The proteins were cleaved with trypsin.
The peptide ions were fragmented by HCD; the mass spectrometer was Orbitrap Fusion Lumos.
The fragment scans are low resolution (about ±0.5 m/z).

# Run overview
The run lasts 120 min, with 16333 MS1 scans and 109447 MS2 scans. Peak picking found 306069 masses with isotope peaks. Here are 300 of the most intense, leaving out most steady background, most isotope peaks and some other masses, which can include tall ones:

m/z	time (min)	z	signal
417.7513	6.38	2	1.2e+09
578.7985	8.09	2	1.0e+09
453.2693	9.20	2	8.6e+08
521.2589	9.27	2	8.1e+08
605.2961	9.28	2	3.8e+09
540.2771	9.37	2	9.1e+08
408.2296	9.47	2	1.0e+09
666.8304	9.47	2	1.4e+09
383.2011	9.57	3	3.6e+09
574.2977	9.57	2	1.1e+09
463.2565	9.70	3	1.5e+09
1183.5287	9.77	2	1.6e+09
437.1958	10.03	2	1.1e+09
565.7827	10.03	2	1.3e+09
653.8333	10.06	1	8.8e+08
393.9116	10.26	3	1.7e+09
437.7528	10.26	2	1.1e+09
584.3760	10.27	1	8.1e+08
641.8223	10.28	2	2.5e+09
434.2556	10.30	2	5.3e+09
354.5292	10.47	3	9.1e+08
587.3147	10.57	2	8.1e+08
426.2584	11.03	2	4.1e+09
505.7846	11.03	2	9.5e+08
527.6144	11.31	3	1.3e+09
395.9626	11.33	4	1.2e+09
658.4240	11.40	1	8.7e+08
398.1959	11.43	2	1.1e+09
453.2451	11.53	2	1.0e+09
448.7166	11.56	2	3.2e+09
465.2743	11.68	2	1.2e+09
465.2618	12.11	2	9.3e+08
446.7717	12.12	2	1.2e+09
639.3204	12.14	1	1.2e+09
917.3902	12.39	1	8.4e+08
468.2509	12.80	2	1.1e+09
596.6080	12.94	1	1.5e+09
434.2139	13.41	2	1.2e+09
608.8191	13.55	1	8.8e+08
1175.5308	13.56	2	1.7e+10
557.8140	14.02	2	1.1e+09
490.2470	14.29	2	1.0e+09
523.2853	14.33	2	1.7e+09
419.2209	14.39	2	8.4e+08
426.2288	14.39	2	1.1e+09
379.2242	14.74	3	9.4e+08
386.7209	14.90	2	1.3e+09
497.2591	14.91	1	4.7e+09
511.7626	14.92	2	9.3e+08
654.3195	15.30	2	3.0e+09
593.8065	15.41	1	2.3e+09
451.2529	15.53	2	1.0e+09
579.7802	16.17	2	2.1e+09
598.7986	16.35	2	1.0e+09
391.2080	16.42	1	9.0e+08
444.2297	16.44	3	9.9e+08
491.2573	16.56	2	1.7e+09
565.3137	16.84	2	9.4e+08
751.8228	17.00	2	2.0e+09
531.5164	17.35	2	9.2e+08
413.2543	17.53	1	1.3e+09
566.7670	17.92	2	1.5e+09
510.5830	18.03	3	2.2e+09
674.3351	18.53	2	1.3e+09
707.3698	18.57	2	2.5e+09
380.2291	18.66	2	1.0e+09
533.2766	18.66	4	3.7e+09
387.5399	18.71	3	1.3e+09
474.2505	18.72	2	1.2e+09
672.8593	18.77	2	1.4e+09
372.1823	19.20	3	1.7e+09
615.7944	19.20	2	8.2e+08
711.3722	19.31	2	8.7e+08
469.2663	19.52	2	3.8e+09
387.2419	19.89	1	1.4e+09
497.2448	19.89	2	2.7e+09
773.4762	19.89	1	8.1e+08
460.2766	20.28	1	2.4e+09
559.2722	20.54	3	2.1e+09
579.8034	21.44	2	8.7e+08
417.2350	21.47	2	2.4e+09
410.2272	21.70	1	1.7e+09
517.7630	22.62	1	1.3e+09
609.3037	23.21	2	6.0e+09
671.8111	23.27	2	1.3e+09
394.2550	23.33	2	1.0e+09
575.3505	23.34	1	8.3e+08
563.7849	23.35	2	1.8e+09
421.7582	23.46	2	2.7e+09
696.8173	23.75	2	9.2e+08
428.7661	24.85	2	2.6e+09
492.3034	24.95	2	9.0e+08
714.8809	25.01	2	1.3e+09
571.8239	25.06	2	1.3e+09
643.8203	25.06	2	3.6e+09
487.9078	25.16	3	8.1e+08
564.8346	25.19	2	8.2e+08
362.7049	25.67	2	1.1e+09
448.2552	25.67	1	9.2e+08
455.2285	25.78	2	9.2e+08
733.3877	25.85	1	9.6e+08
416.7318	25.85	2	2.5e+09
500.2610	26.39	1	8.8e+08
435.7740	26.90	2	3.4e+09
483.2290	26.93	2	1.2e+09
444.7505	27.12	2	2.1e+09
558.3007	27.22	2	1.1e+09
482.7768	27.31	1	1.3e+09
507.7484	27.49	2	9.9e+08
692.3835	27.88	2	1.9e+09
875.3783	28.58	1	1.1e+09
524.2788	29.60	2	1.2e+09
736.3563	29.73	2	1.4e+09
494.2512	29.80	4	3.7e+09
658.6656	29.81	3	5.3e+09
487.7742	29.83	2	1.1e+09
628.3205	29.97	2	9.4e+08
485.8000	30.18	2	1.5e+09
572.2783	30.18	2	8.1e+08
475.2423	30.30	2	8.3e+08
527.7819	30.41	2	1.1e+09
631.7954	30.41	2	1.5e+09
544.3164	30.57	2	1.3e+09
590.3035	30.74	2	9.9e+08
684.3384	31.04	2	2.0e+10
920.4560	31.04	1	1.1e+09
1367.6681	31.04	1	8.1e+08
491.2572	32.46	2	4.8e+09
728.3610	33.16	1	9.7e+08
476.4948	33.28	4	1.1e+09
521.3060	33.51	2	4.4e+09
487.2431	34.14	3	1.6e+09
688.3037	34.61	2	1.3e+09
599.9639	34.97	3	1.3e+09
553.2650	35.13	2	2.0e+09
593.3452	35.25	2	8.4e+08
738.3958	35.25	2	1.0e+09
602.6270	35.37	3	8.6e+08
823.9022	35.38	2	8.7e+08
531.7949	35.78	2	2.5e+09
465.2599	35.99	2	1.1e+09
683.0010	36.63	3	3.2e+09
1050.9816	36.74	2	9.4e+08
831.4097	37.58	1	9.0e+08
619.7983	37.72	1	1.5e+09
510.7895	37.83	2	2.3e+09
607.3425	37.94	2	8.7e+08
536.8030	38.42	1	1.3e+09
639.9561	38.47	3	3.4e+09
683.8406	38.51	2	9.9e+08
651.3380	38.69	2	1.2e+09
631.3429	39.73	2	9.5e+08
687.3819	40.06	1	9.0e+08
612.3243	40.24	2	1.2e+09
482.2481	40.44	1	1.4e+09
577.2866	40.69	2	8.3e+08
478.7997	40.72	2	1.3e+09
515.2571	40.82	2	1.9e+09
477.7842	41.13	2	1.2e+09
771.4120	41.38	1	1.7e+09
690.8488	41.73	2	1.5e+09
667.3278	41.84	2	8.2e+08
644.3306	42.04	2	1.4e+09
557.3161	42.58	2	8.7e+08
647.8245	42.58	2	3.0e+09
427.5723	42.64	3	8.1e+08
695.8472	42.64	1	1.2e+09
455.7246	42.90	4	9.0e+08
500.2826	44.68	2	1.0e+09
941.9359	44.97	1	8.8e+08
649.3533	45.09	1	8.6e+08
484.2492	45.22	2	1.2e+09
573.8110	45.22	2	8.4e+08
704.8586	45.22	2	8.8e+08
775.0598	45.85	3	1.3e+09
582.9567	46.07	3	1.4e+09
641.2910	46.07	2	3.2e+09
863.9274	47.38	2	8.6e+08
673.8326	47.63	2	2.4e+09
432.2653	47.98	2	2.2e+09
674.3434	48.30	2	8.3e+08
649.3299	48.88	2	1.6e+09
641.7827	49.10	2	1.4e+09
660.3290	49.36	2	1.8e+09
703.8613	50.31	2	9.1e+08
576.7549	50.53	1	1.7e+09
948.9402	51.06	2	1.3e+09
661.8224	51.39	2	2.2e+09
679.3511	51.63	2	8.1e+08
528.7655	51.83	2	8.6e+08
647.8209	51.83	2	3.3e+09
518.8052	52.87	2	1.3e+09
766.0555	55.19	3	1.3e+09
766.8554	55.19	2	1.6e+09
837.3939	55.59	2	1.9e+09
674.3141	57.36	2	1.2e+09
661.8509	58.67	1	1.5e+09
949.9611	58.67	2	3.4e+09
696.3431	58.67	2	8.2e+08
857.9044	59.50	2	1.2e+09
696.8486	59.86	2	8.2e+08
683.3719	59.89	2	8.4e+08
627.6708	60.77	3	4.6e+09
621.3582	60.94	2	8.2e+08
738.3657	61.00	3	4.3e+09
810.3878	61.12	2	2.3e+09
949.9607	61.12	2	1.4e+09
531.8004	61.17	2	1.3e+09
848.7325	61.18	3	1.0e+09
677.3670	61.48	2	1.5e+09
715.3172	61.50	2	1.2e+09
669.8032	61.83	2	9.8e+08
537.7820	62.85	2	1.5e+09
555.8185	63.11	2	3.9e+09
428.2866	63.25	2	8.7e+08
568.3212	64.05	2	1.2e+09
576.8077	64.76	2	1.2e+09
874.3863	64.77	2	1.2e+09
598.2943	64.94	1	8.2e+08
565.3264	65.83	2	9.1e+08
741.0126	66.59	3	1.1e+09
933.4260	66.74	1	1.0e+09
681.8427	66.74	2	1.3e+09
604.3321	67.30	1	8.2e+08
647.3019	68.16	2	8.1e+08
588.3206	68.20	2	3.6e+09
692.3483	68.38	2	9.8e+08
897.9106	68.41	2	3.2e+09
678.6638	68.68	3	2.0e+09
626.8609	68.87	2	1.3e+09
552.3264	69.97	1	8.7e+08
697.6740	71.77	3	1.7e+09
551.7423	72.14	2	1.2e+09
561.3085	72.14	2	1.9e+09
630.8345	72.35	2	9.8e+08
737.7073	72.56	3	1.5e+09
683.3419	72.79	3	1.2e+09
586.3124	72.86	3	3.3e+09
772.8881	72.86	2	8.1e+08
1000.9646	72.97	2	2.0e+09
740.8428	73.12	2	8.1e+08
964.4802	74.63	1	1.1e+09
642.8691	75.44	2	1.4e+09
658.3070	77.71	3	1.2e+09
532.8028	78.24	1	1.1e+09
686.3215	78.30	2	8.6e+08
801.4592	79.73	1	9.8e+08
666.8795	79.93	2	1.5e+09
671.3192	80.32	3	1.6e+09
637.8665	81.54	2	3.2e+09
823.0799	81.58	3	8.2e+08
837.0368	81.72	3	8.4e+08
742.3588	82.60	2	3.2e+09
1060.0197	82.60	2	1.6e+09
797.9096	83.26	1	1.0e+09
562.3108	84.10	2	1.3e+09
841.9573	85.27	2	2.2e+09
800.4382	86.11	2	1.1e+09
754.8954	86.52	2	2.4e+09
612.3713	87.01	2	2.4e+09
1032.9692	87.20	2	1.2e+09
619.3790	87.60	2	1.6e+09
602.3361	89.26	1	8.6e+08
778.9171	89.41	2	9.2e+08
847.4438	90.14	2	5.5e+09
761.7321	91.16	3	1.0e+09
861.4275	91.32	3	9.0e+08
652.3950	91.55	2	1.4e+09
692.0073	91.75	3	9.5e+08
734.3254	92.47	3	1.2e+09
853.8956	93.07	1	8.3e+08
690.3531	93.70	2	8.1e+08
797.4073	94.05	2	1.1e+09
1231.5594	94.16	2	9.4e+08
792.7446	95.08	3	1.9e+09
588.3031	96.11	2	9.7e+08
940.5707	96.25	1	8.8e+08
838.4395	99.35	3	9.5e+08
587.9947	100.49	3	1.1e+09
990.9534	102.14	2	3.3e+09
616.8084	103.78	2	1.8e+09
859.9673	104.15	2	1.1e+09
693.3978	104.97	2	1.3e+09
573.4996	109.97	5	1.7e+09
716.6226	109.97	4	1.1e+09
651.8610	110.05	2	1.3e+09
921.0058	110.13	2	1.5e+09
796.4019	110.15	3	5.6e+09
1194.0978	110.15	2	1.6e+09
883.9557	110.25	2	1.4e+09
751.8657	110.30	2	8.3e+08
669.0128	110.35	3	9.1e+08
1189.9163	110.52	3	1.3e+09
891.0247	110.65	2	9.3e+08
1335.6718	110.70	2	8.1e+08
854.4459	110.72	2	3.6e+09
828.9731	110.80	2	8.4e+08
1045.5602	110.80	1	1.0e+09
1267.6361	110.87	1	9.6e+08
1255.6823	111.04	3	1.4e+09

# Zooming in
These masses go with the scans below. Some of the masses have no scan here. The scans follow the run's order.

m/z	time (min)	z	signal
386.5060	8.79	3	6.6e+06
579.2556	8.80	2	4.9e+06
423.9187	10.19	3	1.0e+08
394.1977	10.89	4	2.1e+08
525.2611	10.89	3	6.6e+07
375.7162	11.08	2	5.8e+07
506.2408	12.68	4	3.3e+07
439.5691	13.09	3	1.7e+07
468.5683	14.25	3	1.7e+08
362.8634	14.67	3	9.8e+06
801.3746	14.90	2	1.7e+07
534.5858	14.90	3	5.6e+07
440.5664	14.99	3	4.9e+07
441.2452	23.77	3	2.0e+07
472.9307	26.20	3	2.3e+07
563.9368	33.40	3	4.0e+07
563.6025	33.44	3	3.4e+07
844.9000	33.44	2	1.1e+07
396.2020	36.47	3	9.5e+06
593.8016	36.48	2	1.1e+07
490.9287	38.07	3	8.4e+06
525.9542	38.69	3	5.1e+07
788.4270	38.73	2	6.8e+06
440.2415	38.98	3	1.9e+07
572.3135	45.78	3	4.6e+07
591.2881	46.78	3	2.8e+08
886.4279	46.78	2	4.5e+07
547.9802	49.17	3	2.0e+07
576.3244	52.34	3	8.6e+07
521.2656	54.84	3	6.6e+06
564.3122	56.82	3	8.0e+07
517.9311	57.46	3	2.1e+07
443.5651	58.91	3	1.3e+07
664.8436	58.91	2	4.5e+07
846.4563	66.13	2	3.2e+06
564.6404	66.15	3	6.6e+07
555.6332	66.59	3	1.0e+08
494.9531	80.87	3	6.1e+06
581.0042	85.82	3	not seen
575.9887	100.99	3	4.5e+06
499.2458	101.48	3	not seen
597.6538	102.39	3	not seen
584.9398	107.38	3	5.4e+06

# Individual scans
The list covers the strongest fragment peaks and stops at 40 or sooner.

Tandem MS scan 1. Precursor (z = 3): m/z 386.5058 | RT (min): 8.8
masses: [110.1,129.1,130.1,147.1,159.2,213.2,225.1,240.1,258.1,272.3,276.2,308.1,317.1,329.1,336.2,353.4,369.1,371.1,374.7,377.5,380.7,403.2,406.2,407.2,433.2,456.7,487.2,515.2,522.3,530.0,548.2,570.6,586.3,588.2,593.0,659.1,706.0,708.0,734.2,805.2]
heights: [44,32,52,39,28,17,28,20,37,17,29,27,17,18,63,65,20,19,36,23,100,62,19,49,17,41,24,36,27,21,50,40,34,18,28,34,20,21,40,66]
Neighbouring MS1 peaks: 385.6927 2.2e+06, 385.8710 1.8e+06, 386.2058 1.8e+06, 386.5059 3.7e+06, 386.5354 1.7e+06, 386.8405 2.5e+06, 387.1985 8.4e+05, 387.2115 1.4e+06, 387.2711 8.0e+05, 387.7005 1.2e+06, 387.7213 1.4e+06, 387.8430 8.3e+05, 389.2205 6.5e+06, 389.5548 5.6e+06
Potential peptides:
  QSHPDWMEK, probability 98%
Explained peaks: 380.7 [parent-H2O^3]; 805.2 [y6]; 403.2 [y6^2]; 407.2 [y3]; 110.1 [immonium H]; 147.1 [y1]; 515.2 [y8^2]; 129.1 [y1-H2O]; 276.2 [y2]; 593.0 [y4]; 159.2 [immonium W]

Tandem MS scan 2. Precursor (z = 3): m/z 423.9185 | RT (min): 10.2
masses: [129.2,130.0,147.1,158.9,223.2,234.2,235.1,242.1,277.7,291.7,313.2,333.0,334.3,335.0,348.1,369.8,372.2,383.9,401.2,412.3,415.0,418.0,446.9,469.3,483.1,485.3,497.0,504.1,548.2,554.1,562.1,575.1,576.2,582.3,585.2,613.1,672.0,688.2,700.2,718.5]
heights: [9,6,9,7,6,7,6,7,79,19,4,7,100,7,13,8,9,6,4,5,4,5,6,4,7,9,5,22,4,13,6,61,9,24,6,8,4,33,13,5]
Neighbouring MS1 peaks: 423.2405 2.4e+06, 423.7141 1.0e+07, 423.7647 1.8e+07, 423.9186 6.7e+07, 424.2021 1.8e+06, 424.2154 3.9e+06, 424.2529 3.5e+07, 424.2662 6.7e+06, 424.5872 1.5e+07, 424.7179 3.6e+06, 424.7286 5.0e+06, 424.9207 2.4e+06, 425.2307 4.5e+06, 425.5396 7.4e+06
Potential peptides:
  SRKPIIAGNWK, probability 99%
Explained peaks: 575.1 [y5]; 688.2 [y6]; 582.3 [b5]; 504.1 [y4]; 291.7 [b5^2]; 348.1 [b6^2]; 147.1 [y1]; 576.2 [y5 iso1]; 372.2 [b3]; 158.9 [immonium W]; 333.0 [y2]; 412.3 [b8^2]; 401.2 [y7^2]

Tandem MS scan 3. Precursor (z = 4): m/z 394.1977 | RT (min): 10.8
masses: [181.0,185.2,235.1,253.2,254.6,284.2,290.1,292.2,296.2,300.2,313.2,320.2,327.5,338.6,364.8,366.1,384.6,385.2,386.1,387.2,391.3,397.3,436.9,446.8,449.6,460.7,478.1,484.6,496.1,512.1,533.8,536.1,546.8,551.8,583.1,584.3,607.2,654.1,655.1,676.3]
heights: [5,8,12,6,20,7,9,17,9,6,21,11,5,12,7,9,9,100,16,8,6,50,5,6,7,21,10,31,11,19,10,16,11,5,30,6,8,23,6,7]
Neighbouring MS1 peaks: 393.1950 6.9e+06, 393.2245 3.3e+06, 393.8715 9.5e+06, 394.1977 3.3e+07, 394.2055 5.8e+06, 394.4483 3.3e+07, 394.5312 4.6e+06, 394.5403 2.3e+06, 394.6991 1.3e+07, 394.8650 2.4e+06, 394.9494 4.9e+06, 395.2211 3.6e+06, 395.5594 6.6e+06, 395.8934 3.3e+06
Potential peptides:
  IRDPHGPFAAC[Nethylmaleimide]HK, probability 99%
Explained peaks: 385.2 [b3]; 397.3 [y10^3]; 583.1 [y4]; 654.1 [y5]; 460.7 [b8^2]; 512.1 [y3]; 292.2 [y4^2]; 386.1 [b3 iso1]; 338.6 [b6^2]; 496.1 [b9^2]; 546.8 [y9^2]; 478.1 [y8^2]; 676.3 [b6]; 284.2 [y2]; 449.6 [y7^2]; 300.2 [y7^3]; 655.1 [y5 iso1]

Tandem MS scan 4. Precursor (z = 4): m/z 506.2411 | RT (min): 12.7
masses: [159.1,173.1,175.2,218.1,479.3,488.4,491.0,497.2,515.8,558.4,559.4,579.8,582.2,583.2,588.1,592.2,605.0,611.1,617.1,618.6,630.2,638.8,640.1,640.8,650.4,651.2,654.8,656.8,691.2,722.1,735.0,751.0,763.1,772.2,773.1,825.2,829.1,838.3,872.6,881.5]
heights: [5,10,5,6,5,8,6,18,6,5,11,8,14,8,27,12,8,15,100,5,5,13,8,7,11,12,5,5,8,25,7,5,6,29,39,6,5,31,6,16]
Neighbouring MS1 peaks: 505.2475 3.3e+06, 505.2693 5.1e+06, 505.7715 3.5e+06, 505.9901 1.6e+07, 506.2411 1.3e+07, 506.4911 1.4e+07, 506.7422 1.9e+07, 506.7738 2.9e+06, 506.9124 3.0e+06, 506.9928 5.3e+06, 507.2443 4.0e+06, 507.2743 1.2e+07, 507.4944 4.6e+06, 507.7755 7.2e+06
Potential peptides:
  ATSSMTYDHHAQVSSSIAK selected as M+1, probability 99%
Explained peaks: 617.1 [y17^3]; 838.3 [y15^2]; 772.2 [y14^2]; 588.1 [y16^3]; 722.1 [y13^2]; 881.5 [y16^2]; 592.2 [y6]; 173.1 [b2]; 640.1 [y12^2]; 691.2 [y7]; 218.1 [y2]; 656.8 [b12-H2O^2]

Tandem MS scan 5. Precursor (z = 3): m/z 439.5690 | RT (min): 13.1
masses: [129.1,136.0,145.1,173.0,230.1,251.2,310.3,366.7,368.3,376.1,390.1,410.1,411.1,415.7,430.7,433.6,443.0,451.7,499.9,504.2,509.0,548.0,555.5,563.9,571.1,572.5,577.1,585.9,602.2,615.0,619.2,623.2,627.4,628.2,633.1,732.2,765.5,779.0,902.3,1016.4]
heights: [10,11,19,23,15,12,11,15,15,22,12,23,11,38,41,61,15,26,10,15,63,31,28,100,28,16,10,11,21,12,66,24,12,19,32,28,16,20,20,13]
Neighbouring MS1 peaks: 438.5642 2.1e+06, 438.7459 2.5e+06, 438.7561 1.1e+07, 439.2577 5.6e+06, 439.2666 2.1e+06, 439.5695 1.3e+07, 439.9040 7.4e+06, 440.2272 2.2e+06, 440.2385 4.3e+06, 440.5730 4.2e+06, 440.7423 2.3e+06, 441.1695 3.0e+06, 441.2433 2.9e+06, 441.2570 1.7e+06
Potential peptides:
  ATQNGLIAHYTK, probability 99%
Explained peaks: 619.2 [y5]; 509.0 [y9^2]; 433.6 [parent-H2O^3]; 415.7 [y11^3]; 548.0 [y4]; 732.2 [y6]; 451.7 [y8^2]; 623.2 [y11^2]; 173.0 [b2]; 376.1 [b8-H2O^2 or y10-H2O^3]; 602.2 [y5-NH3]; 902.3 [y8]; 572.5 [y10^2]; 366.7 [y6^2]; 1016.4 [y9]; 310.3 [y5^2]; 585.9 [b11^2]; 136.0 [immonium Y]; 499.9 [y9-H2O^2]

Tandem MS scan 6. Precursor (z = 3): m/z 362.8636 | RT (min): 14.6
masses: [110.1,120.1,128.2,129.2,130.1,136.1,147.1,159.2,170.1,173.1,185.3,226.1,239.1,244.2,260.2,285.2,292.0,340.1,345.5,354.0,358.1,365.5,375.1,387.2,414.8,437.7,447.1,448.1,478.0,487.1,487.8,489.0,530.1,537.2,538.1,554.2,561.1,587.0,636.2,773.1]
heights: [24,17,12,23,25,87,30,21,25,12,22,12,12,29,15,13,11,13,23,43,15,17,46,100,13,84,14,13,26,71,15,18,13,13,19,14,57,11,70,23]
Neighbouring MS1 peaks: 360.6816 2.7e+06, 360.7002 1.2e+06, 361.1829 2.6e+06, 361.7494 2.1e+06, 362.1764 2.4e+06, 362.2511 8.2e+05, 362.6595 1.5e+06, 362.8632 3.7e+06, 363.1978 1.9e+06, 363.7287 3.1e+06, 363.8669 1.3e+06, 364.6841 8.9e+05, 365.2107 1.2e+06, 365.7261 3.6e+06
Potential peptides:
  IVTHFMNPK, probability 99%
Explained peaks: 387.2 [y6^2]; 437.7 [y7^2]; 487.1 [y8^2]; 636.2 [y5]; 147.1 [y1]; 244.2 [y2]; 110.1 [immonium H]; 773.1 [y6]; 489.0 [y4]; 120.1 [immonium F]; 365.5 [b6^2]; 358.1 [y3]; 340.1 [y3-H2O]; 226.1 [b4^2 or y2-H2O]

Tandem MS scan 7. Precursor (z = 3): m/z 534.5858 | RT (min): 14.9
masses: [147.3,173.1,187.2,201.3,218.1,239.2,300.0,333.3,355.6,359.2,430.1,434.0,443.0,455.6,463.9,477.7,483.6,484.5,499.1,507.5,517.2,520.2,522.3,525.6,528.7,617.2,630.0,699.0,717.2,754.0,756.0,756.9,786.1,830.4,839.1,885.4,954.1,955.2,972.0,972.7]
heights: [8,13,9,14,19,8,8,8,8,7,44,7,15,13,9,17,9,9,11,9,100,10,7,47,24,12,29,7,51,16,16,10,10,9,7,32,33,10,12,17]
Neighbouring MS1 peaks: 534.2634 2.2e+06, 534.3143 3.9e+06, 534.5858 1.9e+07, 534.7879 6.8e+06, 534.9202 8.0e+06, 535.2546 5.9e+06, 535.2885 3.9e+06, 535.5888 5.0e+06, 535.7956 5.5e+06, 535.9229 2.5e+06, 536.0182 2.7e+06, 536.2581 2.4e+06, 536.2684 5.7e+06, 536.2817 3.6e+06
Potential peptides:
  VFHGEEGESISPDAK, probability 99%
Explained peaks: 517.2 [y5]; 717.2 [y7]; 430.1 [y4]; 885.4 [b8]; 630.0 [y6]; 528.7 [parent-H2O^3]; 218.1 [y2]; 477.7 [b9-H2O^2]; 443.0 [b8^2 or y9-H2O^2]; 499.1 [y5-H2O]; 333.3 [y3]; 434.0 [b8-H2O^2]; 699.0 [b6]; 359.2 [y7^2]

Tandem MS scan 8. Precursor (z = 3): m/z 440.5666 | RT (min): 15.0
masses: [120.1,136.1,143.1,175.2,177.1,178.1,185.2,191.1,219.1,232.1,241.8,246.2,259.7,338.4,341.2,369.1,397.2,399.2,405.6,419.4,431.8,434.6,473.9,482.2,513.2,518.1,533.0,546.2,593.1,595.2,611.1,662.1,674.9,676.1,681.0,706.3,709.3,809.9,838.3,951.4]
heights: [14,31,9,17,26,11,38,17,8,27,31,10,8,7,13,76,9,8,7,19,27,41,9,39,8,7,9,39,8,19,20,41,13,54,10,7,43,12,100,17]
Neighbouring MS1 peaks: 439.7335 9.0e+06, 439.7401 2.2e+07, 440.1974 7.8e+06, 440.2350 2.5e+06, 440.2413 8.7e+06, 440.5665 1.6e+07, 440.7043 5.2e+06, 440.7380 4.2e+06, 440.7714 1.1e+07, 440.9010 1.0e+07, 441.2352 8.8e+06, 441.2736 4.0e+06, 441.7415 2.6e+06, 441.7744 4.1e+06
Potential peptides:
  IREFYEIHGR, probability 99%
Explained peaks: 838.3 [b6]; 369.1 [y3]; 709.3 [b5]; 434.6 [parent-H2O^3]; 546.2 [b4]; 482.2 [y4]; 185.2 [y3^2]; 241.8 [y4^2]; 136.1 [immonium Y]; 232.1 [y2]; 595.2 [y9-NH3^2 or y9-H2O^2]; 951.4 [b7]; 175.2 [y1]; 120.1 [immonium F]; 399.2 [b3]

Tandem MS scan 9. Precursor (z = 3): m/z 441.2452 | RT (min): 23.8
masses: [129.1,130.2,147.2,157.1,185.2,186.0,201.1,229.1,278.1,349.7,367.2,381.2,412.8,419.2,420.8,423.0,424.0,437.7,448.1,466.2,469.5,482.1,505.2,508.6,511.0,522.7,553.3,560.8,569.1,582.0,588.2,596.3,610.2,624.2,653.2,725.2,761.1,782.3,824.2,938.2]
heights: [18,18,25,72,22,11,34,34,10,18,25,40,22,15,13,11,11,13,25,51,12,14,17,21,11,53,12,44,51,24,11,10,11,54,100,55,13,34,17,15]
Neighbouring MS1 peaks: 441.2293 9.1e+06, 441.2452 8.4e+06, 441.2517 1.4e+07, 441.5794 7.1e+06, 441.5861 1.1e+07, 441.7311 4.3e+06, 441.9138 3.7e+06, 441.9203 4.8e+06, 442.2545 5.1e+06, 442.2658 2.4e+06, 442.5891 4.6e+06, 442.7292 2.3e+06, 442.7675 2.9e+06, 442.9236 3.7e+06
Potential peptides:
  AIGAANVDVNHIK, probability 99%
Explained peaks: 157.1 [a2 or b4^2]; 725.2 [y6]; 522.7 [b11-H2O^2]; 569.1 [y11^2]; 412.8 [y7^2]; 505.2 [y9^2]; 824.2 [y7]; 938.2 [y8]; 469.5 [y8^2]; 511.0 [y4]; 610.2 [y5]; 588.2 [b12^2]

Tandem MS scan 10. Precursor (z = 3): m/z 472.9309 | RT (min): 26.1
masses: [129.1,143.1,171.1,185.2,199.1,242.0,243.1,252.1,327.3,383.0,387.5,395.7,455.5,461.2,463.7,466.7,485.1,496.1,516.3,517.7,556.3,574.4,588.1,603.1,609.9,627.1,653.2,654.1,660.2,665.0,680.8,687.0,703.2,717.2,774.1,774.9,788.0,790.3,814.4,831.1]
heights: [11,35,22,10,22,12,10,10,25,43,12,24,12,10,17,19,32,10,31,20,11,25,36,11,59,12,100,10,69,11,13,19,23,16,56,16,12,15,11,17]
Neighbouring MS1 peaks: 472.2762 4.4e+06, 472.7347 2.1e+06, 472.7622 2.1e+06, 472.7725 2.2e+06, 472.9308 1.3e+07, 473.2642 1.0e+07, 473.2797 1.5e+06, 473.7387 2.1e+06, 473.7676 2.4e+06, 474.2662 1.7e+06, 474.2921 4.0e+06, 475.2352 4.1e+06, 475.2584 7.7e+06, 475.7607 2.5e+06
Potential peptides:
  PTAIIMHPAPVNR, probability 99%
Explained peaks: 653.2 [y6]; 660.2 [y12^2]; 609.9 [y11^2]; 383.0 [b4 or b7^2]; 485.1 [y4]; 574.4 [y10^2]; 327.3 [y6^2]; 395.7 [y7^2]; 199.1 [b2]; 517.7 [y9^2]; 466.7 [b9^2]; 790.3 [y7]; 627.1 [b6]; 242.0 [a3]; 461.2 [y8^2]; 654.1 [y6 iso1]; 496.1 [b5]

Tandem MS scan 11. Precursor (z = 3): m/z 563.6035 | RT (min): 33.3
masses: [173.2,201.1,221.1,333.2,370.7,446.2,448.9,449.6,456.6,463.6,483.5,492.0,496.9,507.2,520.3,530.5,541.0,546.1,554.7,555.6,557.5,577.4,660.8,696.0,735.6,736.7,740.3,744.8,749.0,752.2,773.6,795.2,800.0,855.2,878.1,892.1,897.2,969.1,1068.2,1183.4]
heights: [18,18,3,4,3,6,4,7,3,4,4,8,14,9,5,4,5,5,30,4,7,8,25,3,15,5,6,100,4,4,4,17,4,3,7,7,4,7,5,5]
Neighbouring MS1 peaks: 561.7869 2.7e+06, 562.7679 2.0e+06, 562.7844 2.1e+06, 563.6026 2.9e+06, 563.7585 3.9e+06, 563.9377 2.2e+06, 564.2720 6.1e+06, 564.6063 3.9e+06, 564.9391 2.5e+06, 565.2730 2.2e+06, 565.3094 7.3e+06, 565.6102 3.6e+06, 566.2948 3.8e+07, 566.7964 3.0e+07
Potential peptides:
  VTPAHDVNDYMLGEK, probability 99%
Explained peaks: 744.8 [y13^2]; 660.8 [y11^2]; 201.1 [b2]; 173.2 [a2]; 795.2 [y14^2]; 735.6 [y13-H2O^2]; 496.9 [y13^3]; 577.4 [y5]; 740.3 [y6]; 446.2 [y4]; 1183.4 [y10]; 333.2 [y3]; 855.2 [y7]; 370.7 [y6^2]

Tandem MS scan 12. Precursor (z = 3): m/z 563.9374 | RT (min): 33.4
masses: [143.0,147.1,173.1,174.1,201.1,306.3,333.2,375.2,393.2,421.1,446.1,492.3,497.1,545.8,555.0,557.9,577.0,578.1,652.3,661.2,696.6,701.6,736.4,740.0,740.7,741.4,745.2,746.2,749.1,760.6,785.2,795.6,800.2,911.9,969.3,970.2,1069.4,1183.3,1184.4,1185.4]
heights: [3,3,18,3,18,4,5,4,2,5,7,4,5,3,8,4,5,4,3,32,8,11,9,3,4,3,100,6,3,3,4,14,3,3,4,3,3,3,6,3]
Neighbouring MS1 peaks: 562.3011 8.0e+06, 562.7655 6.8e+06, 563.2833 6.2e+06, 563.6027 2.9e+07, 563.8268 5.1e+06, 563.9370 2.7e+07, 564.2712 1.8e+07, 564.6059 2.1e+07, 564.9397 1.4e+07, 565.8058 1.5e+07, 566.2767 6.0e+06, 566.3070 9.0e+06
Potential peptides:
  VTPAHDVNDYMLGEK selected as M+1, probability 99%
Explained peaks: 745.2 [y13^2]; 661.2 [y11^2]; 173.1 [a2]; 201.1 [b2]; 795.6 [y14^2]; 696.6 [y12^2]; 446.1 [y4]; 333.2 [y3]; 969.3 [y8]; 970.2 [y8 iso1]; 147.1 [y1]; 1183.3 [y10]

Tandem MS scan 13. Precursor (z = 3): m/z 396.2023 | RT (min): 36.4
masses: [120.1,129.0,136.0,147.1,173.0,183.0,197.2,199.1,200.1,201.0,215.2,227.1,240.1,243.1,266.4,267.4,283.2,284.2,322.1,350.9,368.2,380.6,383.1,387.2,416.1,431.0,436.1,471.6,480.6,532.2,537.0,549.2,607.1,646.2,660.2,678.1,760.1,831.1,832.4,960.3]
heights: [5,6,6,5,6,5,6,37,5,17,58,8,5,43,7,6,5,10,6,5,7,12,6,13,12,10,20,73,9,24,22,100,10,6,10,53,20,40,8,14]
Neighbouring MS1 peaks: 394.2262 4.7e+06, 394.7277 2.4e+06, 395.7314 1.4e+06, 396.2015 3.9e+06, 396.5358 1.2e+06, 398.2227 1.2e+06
Potential peptides:
  LLEAC[Nethylmaleimide]TFHK, probability 99%
Explained peaks: 471.6 [y7-H2O^2]; 831.1 [y6]; 199.1 [a2]; 532.2 [y4]; 537.0 [y8^2]; 760.1 [y5]; 960.3 [y7]; 380.6 [y5^2]; 416.1 [y6^2]; 284.2 [y2]; 431.0 [y3]; 480.6 [y7^2]; 227.1 [b2]; 266.4 [y4^2]; 129.0 [y1-H2O]; 147.1 [y1]; 120.1 [immonium F]

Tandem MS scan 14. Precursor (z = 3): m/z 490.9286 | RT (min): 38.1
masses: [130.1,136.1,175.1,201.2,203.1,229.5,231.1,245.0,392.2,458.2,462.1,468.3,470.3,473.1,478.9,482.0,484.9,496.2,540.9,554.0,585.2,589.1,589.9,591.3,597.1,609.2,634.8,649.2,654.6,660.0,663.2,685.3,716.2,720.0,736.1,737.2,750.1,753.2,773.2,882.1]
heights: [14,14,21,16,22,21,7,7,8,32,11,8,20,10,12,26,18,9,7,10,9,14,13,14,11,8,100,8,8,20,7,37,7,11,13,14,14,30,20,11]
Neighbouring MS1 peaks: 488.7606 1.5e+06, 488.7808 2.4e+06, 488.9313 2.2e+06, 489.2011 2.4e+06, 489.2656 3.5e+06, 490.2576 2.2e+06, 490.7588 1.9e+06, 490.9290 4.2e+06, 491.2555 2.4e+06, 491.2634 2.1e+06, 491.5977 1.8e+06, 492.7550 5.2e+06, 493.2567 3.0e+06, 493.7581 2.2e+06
Potential peptides:
  TTSTGHILAMPSVR, probability 99%
Explained peaks: 634.8 [y12^2]; 685.3 [y13^2]; 458.2 [y4]; 203.1 [b2]; 175.1 [y1]; 660.0 [y6]; 773.2 [y7]; 484.9 [parent-H2O^3]; 591.3 [y11^2]; 589.1 [y5]; 585.2 [b6]; 649.2 [b13^2]; 540.9 [y10^2]

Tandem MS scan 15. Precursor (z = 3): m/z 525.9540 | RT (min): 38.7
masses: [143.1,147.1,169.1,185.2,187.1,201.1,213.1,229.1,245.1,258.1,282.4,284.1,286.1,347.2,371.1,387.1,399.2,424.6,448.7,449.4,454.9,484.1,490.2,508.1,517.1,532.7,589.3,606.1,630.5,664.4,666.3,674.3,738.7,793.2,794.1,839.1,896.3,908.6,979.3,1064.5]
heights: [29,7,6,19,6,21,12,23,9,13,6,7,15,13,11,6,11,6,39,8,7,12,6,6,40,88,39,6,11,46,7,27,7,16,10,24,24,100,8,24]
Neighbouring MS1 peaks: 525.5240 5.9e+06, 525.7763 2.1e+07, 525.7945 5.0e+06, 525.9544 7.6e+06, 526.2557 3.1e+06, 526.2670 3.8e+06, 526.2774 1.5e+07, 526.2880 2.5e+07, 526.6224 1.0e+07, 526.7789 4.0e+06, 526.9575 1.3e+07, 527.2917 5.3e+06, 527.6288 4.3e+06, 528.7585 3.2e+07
Potential peptides:
  VEGILPAPESSHAIR, probability 99%
Explained peaks: 532.7 [y10^2]; 589.3 [y11^2]; 448.7 [y8^2]; 674.3 [y13^2]; 1064.5 [y10]; 896.3 [y8]; 229.1 [b2]; 201.1 [a2]; 286.1 [b3]; 258.1 [a3]; 484.1 [y9^2]; 399.2 [b4]; 371.1 [a4]; 738.7 [y14^2]

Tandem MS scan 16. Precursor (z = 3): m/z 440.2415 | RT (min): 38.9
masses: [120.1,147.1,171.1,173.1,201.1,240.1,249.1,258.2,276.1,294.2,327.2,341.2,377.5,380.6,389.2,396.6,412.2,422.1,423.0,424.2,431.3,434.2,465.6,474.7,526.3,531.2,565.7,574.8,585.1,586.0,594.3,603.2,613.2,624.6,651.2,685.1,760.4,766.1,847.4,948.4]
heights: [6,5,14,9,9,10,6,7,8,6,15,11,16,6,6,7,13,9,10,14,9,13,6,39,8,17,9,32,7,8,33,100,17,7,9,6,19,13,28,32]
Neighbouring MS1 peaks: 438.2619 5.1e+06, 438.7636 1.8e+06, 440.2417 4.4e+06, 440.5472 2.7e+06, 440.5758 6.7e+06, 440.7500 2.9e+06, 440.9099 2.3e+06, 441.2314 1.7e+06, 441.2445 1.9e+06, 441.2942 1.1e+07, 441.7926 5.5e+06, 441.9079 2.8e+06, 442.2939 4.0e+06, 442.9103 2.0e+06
Potential peptides:
  IGSLTSFSHITR, probability 99%
Explained peaks: 603.2 [y11^2]; 474.7 [y8^2]; 594.3 [y11-H2O^2]; 574.8 [y10^2]; 948.4 [y8]; 847.4 [y7]; 760.4 [y6]; 531.2 [y9^2]; 171.1 [b2]; 424.2 [y7^2]; 434.2 [parent-H2O^3]; 240.1 [b3-H2O]; 565.7 [y10-H2O^2]; 526.3 [y4]; 276.1 [y2]; 380.6 [y6^2]; 389.2 [y3]; 120.1 [immonium F]

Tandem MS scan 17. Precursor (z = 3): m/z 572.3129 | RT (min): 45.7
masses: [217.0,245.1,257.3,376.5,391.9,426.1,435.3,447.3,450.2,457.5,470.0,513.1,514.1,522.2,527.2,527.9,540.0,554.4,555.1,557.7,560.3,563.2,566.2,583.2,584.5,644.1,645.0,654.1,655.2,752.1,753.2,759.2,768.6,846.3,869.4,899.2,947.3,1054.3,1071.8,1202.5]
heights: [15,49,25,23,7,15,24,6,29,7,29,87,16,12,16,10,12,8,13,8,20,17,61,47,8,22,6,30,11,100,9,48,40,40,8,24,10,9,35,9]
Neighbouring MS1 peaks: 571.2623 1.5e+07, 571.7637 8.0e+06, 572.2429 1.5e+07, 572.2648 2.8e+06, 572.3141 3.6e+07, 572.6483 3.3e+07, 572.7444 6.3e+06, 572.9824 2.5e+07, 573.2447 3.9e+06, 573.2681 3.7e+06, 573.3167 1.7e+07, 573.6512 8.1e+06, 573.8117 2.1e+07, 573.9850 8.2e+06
Potential peptides:
  RTVLIANTSDMPVAAR, probability 99%
Explained peaks: 513.1 [y5]; 566.2 [parent-H2O^3]; 759.2 [y7]; 583.2 [b5]; 846.3 [y8]; 654.1 [b6]; 435.3 [b8^2]; 644.1 [y6]; 527.2 [b10-H2O^2]; 514.1 [y5 iso1]; 426.1 [b8-H2O^2]; 522.2 [y10-H2O^2]; 655.2 [b6 iso1]; 947.3 [y9]; 1054.3 [b10-NH3]; 1202.5 [b11]; 557.7 [y11-H2O^2]; 869.4 [b8]; 645.0 [y6 iso1]

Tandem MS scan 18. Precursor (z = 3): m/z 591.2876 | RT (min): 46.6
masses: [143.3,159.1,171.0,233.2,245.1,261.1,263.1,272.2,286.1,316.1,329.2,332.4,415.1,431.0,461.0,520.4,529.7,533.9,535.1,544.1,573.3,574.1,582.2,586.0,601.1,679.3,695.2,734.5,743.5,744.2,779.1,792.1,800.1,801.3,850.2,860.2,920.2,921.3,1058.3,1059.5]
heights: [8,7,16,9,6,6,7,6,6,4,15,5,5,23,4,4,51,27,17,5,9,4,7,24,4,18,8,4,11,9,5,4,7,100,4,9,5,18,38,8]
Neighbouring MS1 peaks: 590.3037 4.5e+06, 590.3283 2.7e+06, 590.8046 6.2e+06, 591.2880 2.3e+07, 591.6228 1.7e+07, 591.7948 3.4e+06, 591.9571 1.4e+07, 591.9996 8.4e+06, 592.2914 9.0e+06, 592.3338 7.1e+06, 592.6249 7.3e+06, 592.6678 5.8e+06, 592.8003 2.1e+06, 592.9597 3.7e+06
Potential peptides:
  AVDEWIPTPERDTDK, probability 90%
Explained peaks: 801.3 [y13^2]; 529.7 [y9^2]; 1058.3 [y9]; 586.0 [y10^2]; 431.0 [y7^2]; 679.3 [y11^2]; 171.0 [b2]; 744.2 [y12^2]; 573.3 [a5]; 860.2 [y7]; 159.1 [immonium W]; 286.1 [b3]; 245.1 [y2-NH3]; 415.1 [b4]; 601.1 [b5]; 461.0 [y4-NH3]

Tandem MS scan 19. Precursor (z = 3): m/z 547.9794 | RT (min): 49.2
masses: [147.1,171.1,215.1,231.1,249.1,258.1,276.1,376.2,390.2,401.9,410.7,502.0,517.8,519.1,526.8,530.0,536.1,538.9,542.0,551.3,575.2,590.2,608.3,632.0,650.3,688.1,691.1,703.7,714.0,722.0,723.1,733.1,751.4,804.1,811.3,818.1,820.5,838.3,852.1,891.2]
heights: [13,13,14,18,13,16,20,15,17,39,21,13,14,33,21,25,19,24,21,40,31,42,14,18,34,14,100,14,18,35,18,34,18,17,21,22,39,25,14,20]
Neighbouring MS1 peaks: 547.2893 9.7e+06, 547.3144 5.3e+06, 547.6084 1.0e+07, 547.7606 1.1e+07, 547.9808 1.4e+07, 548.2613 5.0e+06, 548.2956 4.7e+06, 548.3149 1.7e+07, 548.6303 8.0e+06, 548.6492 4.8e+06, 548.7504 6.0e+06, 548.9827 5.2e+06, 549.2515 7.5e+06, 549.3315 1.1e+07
Potential peptides:
  RIPLAVTSITAESQR, probability 99%
Explained peaks: 691.1 [y6]; 590.2 [y5]; 551.3 [b5]; 650.3 [b6]; 519.1 [y4]; 838.3 [b8]; 526.8 [b10^2]; 410.7 [b8-H2O^2]; 542.0 [parent-H2O^3]; 891.2 [y8]; 276.1 [b5^2]; 751.4 [b7]; 804.1 [y7]; 390.2 [y3]; 376.2 [b7^2]; 517.8 [b10-H2O^2]; 502.0 [y4-NH3]

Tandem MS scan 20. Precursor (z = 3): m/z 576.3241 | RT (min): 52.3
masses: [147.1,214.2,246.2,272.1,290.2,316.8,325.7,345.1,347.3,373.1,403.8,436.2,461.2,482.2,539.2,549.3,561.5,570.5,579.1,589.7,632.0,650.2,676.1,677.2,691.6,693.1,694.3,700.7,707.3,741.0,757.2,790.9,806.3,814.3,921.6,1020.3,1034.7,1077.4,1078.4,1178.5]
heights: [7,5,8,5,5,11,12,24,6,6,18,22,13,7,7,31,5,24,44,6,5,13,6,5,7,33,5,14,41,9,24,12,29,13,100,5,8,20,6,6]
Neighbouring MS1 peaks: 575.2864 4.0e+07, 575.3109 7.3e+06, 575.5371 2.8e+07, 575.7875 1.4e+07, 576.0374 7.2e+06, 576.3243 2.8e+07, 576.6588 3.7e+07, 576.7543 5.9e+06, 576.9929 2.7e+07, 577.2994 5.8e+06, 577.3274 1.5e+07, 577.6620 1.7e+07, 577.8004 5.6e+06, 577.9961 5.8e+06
Potential peptides:
  HGIQITGVDINPHVVK, probability 99%
Explained peaks: 921.6 [y8 or b9]; 579.1 [y5]; 707.3 [b7]; 693.1 [y6]; 549.3 [b5]; 806.3 [b8 or y7]; 570.5 [parent-H2O^3]; 345.1 [y3]; 436.2 [b4]; 1077.4 [y10]; 403.8 [b8^2 or y7^2]; 650.2 [b6]; 461.2 [y8^2 or b9^2]; 790.9 [b15^2]; 325.7 [b6^2]; 316.8 [b6-H2O^2]; 741.0 [b14^2]; 1034.7 [b10]; 246.2 [y2]; 482.2 [y4]; 539.2 [y10^2]; 147.1 [y1]; 589.7 [y11^2]; 1078.4 [y10 iso1]; 347.3 [y6^2]; 1178.5 [y11]; 1020.3 [y9]; 694.3 [y6 iso1]

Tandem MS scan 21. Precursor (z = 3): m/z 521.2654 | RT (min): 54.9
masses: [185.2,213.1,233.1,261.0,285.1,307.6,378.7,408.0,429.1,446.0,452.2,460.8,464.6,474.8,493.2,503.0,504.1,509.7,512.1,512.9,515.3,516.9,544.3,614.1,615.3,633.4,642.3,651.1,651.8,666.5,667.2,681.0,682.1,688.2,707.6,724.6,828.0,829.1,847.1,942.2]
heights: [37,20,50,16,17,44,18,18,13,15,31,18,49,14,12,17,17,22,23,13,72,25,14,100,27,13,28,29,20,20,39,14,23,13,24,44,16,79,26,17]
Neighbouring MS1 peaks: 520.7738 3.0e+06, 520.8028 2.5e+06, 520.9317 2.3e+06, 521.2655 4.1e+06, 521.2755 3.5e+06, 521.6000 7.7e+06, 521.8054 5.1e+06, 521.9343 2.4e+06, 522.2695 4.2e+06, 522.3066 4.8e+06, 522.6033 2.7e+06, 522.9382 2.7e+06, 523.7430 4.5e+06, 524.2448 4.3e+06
Potential peptides:
  FIFHMGNTPAVEAK, probability 99%
Explained peaks: 614.1 [y6]; 829.1 [y8]; 515.3 [parent-H2O^3]; 307.6 [y6^2]; 651.1 [y12^2]; 642.3 [y12-H2O^2]; 615.3 [y6 iso1]; 847.1 [b7]; 516.9 [y5]; 707.6 [y13^2]; 408.0 [b3]; 261.0 [b2]; 446.0 [y4]; 474.8 [b8^2]

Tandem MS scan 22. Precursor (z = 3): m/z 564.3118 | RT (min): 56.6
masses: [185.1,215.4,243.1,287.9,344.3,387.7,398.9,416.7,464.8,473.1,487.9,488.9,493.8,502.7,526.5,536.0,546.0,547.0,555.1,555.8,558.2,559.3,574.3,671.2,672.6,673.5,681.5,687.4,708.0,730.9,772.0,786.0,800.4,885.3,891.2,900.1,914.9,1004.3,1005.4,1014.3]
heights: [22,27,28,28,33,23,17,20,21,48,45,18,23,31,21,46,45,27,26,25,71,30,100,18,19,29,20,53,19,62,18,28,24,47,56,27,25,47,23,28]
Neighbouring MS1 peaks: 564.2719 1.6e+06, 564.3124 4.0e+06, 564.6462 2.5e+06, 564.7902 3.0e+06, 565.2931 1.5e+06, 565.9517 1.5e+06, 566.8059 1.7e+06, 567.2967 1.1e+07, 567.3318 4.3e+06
Potential peptides:
  DDNGRFSVLITGLRK, probability 99%
Explained peaks: 574.3 [y5]; 730.9 [y13^2]; 891.2 [b8]; 687.4 [y6]; 473.1 [y4]; 1004.3 [b9]; 487.9 [y13^3]; 502.7 [b9^2]; 287.9 [y5^2]; 800.4 [y7]; 493.8 [y9^2 or b9-H2O^2]; 1005.4 [b9 iso1]; 387.7 [b7-H2O^2]

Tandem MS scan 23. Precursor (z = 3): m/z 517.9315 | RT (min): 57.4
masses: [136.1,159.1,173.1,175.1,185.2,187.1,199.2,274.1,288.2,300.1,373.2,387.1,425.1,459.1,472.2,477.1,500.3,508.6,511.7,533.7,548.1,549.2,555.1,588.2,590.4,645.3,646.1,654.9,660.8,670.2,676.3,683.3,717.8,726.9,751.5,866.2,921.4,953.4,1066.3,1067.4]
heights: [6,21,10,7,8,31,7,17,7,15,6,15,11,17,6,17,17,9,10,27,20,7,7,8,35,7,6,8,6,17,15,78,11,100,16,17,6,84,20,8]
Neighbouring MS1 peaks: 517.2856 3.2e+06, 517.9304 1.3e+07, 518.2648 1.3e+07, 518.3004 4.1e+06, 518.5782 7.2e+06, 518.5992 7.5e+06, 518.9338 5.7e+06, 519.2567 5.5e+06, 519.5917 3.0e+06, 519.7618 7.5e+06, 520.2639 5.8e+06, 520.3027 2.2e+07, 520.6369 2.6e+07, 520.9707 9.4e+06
Potential peptides:
  VSGELLSDYYHIR, probability 99%
Explained peaks: 726.9 [y12^2]; 953.4 [y7]; 683.3 [y11^2]; 590.4 [y9^2]; 187.1 [b2]; 533.7 [y8^2]; 159.1 [a2]; 1066.3 [y8]; 477.1 [y7^2]; 866.2 [y6]; 751.5 [y5]; 300.1 [b6^2]; 717.8 [y12-H2O^2]; 425.1 [y3]; 1067.4 [y8 iso1]; 588.2 [y4]; 654.9 [y10^2]; 288.2 [y2]; 175.1 [y1]; 555.1 [b10-H2O^2]; 373.2 [b4]; 136.1 [immonium Y]

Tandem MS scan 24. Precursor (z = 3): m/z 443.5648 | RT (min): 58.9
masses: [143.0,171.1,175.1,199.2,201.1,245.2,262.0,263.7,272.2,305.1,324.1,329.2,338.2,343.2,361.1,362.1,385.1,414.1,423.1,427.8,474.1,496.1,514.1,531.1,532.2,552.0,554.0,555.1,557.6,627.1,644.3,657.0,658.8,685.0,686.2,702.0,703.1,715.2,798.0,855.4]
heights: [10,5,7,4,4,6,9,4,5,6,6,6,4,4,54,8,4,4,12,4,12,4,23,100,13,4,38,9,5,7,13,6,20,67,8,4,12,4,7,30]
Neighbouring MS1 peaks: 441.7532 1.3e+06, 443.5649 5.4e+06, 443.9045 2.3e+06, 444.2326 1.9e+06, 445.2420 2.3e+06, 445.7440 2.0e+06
Potential peptides:
  DAHVMMIGIVSR, probability 99%
Explained peaks: 531.1 [y5]; 685.0 [b6]; 361.1 [y3]; 554.0 [b5]; 855.4 [b8]; 514.1 [y5-NH3]; 644.3 [y6]; 532.2 [y5 iso1]; 474.1 [y4]; 423.1 [b4]; 262.0 [y2]; 555.1 [b5 iso1]; 686.2 [b6 iso1]; 362.1 [y3 iso1]; 175.1 [y1]; 324.1 [b3]

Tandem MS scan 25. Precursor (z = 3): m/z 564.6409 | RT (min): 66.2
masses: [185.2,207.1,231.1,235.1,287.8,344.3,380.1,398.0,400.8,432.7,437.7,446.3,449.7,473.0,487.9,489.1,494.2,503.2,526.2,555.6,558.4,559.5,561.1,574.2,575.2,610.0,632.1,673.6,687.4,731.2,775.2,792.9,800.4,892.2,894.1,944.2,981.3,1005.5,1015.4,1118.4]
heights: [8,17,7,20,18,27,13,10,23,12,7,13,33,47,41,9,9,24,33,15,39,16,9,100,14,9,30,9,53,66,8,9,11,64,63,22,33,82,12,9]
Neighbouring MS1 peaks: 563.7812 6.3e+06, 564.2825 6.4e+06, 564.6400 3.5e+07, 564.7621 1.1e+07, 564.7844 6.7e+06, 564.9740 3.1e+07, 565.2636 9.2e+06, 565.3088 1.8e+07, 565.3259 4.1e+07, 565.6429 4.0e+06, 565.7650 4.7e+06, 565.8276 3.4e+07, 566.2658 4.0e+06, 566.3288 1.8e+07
Relative to scan 22, this peptide measures about 0.99 Da heavier. The peaks in common include that scan's b9^2, y4, y5, y5^2, y6, y7, y13^2 and y13^3.
Potential peptides:
  DDN[Deamidated]GRFSVLITGLRK, probability 90%
Explained peaks: 574.2 [y5]; 1005.5 [b9]; 731.2 [y13^2]; 892.2 [b8]; 687.4 [y6]; 473.0 [y4]; 487.9 [y13^3]; 526.2 [y14^3]; 449.7 [y12^3]; 344.3 [y6^2]; 503.2 [b9^2]; 400.8 [y7^2]; 287.8 [y5^2]; 575.2 [y5 iso1]; 800.4 [y7]; 673.6 [y12^2]; 610.0 [b11^2]; 494.2 [y9^2 or b9-H2O^2]; 1118.4 [b10]; 775.2 [b7-H2O]; 231.1 [b2]; 437.7 [b8-H2O^2]

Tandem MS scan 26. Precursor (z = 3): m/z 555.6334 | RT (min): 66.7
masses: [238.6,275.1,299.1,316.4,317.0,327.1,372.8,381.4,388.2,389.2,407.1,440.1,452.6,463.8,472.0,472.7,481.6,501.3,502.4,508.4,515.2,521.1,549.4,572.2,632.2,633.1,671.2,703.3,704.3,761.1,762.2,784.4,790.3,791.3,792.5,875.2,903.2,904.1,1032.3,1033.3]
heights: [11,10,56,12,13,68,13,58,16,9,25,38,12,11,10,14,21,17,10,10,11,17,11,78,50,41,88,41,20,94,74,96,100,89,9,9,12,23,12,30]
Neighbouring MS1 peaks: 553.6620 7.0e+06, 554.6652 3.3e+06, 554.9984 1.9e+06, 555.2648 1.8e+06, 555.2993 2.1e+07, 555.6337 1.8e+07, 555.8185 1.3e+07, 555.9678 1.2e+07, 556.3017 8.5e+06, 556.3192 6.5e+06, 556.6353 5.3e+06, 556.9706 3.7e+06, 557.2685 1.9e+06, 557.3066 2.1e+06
Potential peptides:
  RYSPQEISAMILQK selected as M+1, probability 99%
Explained peaks: 790.3 [y7]; 761.1 [b6]; 381.4 [b6^2]; 632.2 [y5 or b5]; 703.3 [y6]; 407.1 [b3]; 481.6 [b8^2]; 704.3 [y6 iso1]; 501.3 [y4]; 388.2 [y3]; 317.0 [b5^2 or y5^2]; 1032.3 [b9 or y9]; 903.2 [y8]; 452.6 [y8^2]; 549.4 [parent-H2O^3]; 275.1 [y2]

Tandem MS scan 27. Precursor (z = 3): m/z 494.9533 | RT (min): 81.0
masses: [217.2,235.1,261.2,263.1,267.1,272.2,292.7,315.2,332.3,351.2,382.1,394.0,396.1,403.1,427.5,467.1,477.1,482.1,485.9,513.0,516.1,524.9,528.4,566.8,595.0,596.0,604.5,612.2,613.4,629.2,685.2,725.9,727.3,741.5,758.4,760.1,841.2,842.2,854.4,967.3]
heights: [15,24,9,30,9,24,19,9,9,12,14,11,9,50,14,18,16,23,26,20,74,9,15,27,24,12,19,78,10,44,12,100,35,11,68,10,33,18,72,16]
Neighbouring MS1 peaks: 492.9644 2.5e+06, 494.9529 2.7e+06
Potential peptides:
  IRQDVIEILMPR, probability 99%
Explained peaks: 612.2 [b5]; 516.1 [y4]; 854.4 [b7]; 758.4 [y6]; 403.1 [y3]; 629.2 [y5]; 485.9 [y8^2]; 272.2 [y2]; 513.0 [b4]; 967.3 [b8]; 427.5 [b7^2 or y7-H2O^2]; 685.2 [y11^2]; 315.2 [y5^2]

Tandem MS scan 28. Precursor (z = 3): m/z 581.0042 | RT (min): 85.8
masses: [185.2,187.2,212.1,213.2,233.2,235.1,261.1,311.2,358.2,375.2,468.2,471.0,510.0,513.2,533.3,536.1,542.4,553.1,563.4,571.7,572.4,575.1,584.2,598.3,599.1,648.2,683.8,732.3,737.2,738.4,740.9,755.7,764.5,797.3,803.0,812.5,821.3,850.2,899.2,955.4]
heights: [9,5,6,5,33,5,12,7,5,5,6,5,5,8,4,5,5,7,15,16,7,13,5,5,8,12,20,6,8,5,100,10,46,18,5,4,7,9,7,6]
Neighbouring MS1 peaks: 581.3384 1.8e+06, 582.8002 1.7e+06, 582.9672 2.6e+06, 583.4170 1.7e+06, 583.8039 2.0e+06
Potential peptides:
  FLNAVLQAELEPIRK, probability 99%
Explained peaks: 740.9 [y13^2]; 233.2 [a2]; 683.8 [y12^2]; 797.3 [y14^2]; 575.1 [parent-H2O^3]; 648.2 [y11^2]; 261.1 [b2]; 755.7 [y6]; 599.1 [y10^2]; 513.2 [y4]; 955.4 [y8]; 542.4 [y9^2]; 358.2 [b3-NH3]; 375.2 [b3]; 533.3 [y9-H2O^2]

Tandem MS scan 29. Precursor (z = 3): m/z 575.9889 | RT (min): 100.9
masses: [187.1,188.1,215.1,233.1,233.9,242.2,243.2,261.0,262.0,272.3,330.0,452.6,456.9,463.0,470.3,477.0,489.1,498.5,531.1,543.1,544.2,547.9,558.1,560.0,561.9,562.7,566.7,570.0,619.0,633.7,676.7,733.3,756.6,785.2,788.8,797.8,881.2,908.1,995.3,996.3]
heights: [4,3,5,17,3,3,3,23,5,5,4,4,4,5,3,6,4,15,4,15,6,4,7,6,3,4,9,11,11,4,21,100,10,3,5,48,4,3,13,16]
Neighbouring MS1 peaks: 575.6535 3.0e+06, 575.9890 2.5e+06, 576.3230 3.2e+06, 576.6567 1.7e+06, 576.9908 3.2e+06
Potential peptides:
  MELDLKPIELPGIEK selected as M+1, probability 99%
Explained peaks: 733.3 [y13^2]; 797.8 [y14^2]; 261.0 [b2]; 676.7 [y12^2]; 233.1 [a2]; 498.5 [y9^2]; 543.1 [y5]; 995.3 [y9]; 619.0 [y11^2]; 544.2 [y5 iso1]; 785.2 [y7]

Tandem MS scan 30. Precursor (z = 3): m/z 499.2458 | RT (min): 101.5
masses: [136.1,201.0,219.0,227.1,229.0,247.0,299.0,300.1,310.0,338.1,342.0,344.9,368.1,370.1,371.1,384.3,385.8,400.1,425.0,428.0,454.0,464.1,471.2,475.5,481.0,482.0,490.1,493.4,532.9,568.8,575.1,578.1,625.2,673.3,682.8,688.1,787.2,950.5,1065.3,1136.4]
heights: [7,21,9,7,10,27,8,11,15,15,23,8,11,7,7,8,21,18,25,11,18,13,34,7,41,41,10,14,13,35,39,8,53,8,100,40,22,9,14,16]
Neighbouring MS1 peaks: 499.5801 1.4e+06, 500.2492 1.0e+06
Potential peptides:
  MDLADYVLGHFSK, probability 99%
Explained peaks: 682.8 [y12^2]; 625.2 [y11^2]; 688.1 [y6]; 575.1 [y5]; 568.8 [y10^2]; 247.0 [b2]; 342.0 [b3-H2O]; 787.2 [y7]; 1136.4 [y10]; 1065.3 [y9]; 493.4 [parent-H2O^3]; 532.9 [y9^2]; 490.1 [b9^2]; 229.0 [b2-H2O]; 950.5 [y8]; 219.0 [a2]; 344.9 [y6^2]; 136.1 [immonium Y]; 475.5 [y8^2]

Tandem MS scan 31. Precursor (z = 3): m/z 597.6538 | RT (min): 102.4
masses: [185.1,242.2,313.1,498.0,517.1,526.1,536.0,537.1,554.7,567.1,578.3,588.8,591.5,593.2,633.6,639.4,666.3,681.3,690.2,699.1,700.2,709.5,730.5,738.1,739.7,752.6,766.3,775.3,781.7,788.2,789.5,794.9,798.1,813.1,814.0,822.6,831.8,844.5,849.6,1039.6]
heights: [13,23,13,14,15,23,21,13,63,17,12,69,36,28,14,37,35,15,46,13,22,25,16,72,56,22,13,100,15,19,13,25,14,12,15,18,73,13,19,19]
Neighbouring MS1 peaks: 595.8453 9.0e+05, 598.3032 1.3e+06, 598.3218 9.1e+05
Potential peptides:
  GALAVHTMEELLEHLK, probability 99%
Explained peaks: 775.3 [y13^2]; 831.8 [y14^2]; 739.7 [y12^2]; 690.2 [y11^2]; 639.4 [y5]; 242.2 [b3]; 526.1 [y4]; 752.6 [y6]; 1039.6 [b10]; 814.0 [b15-H2O^2]; 633.6 [b12^2]; 766.3 [b14^2 or y13-H2O^2]; 313.1 [b4]

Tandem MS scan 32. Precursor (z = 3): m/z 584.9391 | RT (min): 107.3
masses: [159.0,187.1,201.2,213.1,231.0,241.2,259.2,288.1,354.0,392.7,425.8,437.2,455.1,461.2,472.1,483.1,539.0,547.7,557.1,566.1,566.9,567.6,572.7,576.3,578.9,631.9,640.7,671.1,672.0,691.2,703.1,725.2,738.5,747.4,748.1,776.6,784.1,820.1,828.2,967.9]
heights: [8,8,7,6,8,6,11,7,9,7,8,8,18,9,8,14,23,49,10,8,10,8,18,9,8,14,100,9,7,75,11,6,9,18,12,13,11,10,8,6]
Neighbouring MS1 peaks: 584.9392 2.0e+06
Potential peptides:
  EELTWEDFHFMLR, probability 99%
Explained peaks: 640.7 [y9^2]; 691.2 [y10^2]; 547.7 [y8^2]; 455.1 [b4-H2O]; 483.1 [y7^2]; 748.1 [y11^2]; 703.1 [y5]; 259.2 [b2]; 461.2 [y10^3]; 354.0 [b3-H2O]; 231.0 [a2]; 566.1 [y4]; 578.9 [parent-H2O^3]; 425.8 [y6^2]; 159.0 [immonium W]; 288.1 [y2]

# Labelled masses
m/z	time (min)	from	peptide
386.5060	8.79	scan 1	QSHPDWMEK
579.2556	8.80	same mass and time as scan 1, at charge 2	QSHPDWMEK
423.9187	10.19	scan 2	SRKPIIAGNWK
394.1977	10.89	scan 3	IRDPHGPFAAC[Nethylmaleimide]HK
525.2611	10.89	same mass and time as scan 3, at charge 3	IRDPHGPFAAC[Nethylmaleimide]HK
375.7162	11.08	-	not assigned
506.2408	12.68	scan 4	ATSSMTYDHHAQVSSSIAK selected as M+1
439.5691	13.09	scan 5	ATQNGLIAHYTK
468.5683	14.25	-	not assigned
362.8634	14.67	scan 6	IVTHFMNPK
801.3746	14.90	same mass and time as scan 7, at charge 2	VFHGEEGESISPDAK
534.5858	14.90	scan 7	VFHGEEGESISPDAK
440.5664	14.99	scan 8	IREFYEIHGR
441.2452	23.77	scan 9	AIGAANVDVNHIK
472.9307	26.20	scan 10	PTAIIMHPAPVNR
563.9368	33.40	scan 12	VTPAHDVNDYMLGEK selected as M+1
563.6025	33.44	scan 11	VTPAHDVNDYMLGEK
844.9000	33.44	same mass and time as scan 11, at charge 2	VTPAHDVNDYMLGEK
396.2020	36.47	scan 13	LLEAC[Nethylmaleimide]TFHK
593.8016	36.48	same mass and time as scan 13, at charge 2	LLEAC[Nethylmaleimide]TFHK
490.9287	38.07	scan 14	TTSTGHILAMPSVR
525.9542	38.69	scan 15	VEGILPAPESSHAIR
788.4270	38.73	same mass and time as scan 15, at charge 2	VEGILPAPESSHAIR
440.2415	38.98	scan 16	IGSLTSFSHITR
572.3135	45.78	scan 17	RTVLIANTSDMPVAAR
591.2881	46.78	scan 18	AVDEWIPTPERDTDK
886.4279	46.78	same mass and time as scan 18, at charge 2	AVDEWIPTPERDTDK
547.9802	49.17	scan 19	RIPLAVTSITAESQR
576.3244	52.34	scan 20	HGIQITGVDINPHVVK
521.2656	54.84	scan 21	FIFHMGNTPAVEAK
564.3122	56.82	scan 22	DDNGRFSVLITGLRK
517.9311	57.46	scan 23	VSGELLSDYYHIR
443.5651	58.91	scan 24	DAHVMMIGIVSR
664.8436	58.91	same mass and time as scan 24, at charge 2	DAHVMMIGIVSR
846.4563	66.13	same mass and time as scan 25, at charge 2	DDN[Deamidated]GRFSVLITGLRK
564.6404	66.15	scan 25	DDN[Deamidated]GRFSVLITGLRK
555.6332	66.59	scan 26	RYSPQEISAMILQK selected as M+1
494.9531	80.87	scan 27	IRQDVIEILMPR
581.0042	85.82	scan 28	FLNAVLQAELEPIRK
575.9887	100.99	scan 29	MELDLKPIELPGIEK selected as M+1
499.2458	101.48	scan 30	MDLADYVLGHFSK
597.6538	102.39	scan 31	GALAVHTMEELLEHLK
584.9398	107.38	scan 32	EELTWEDFHFMLR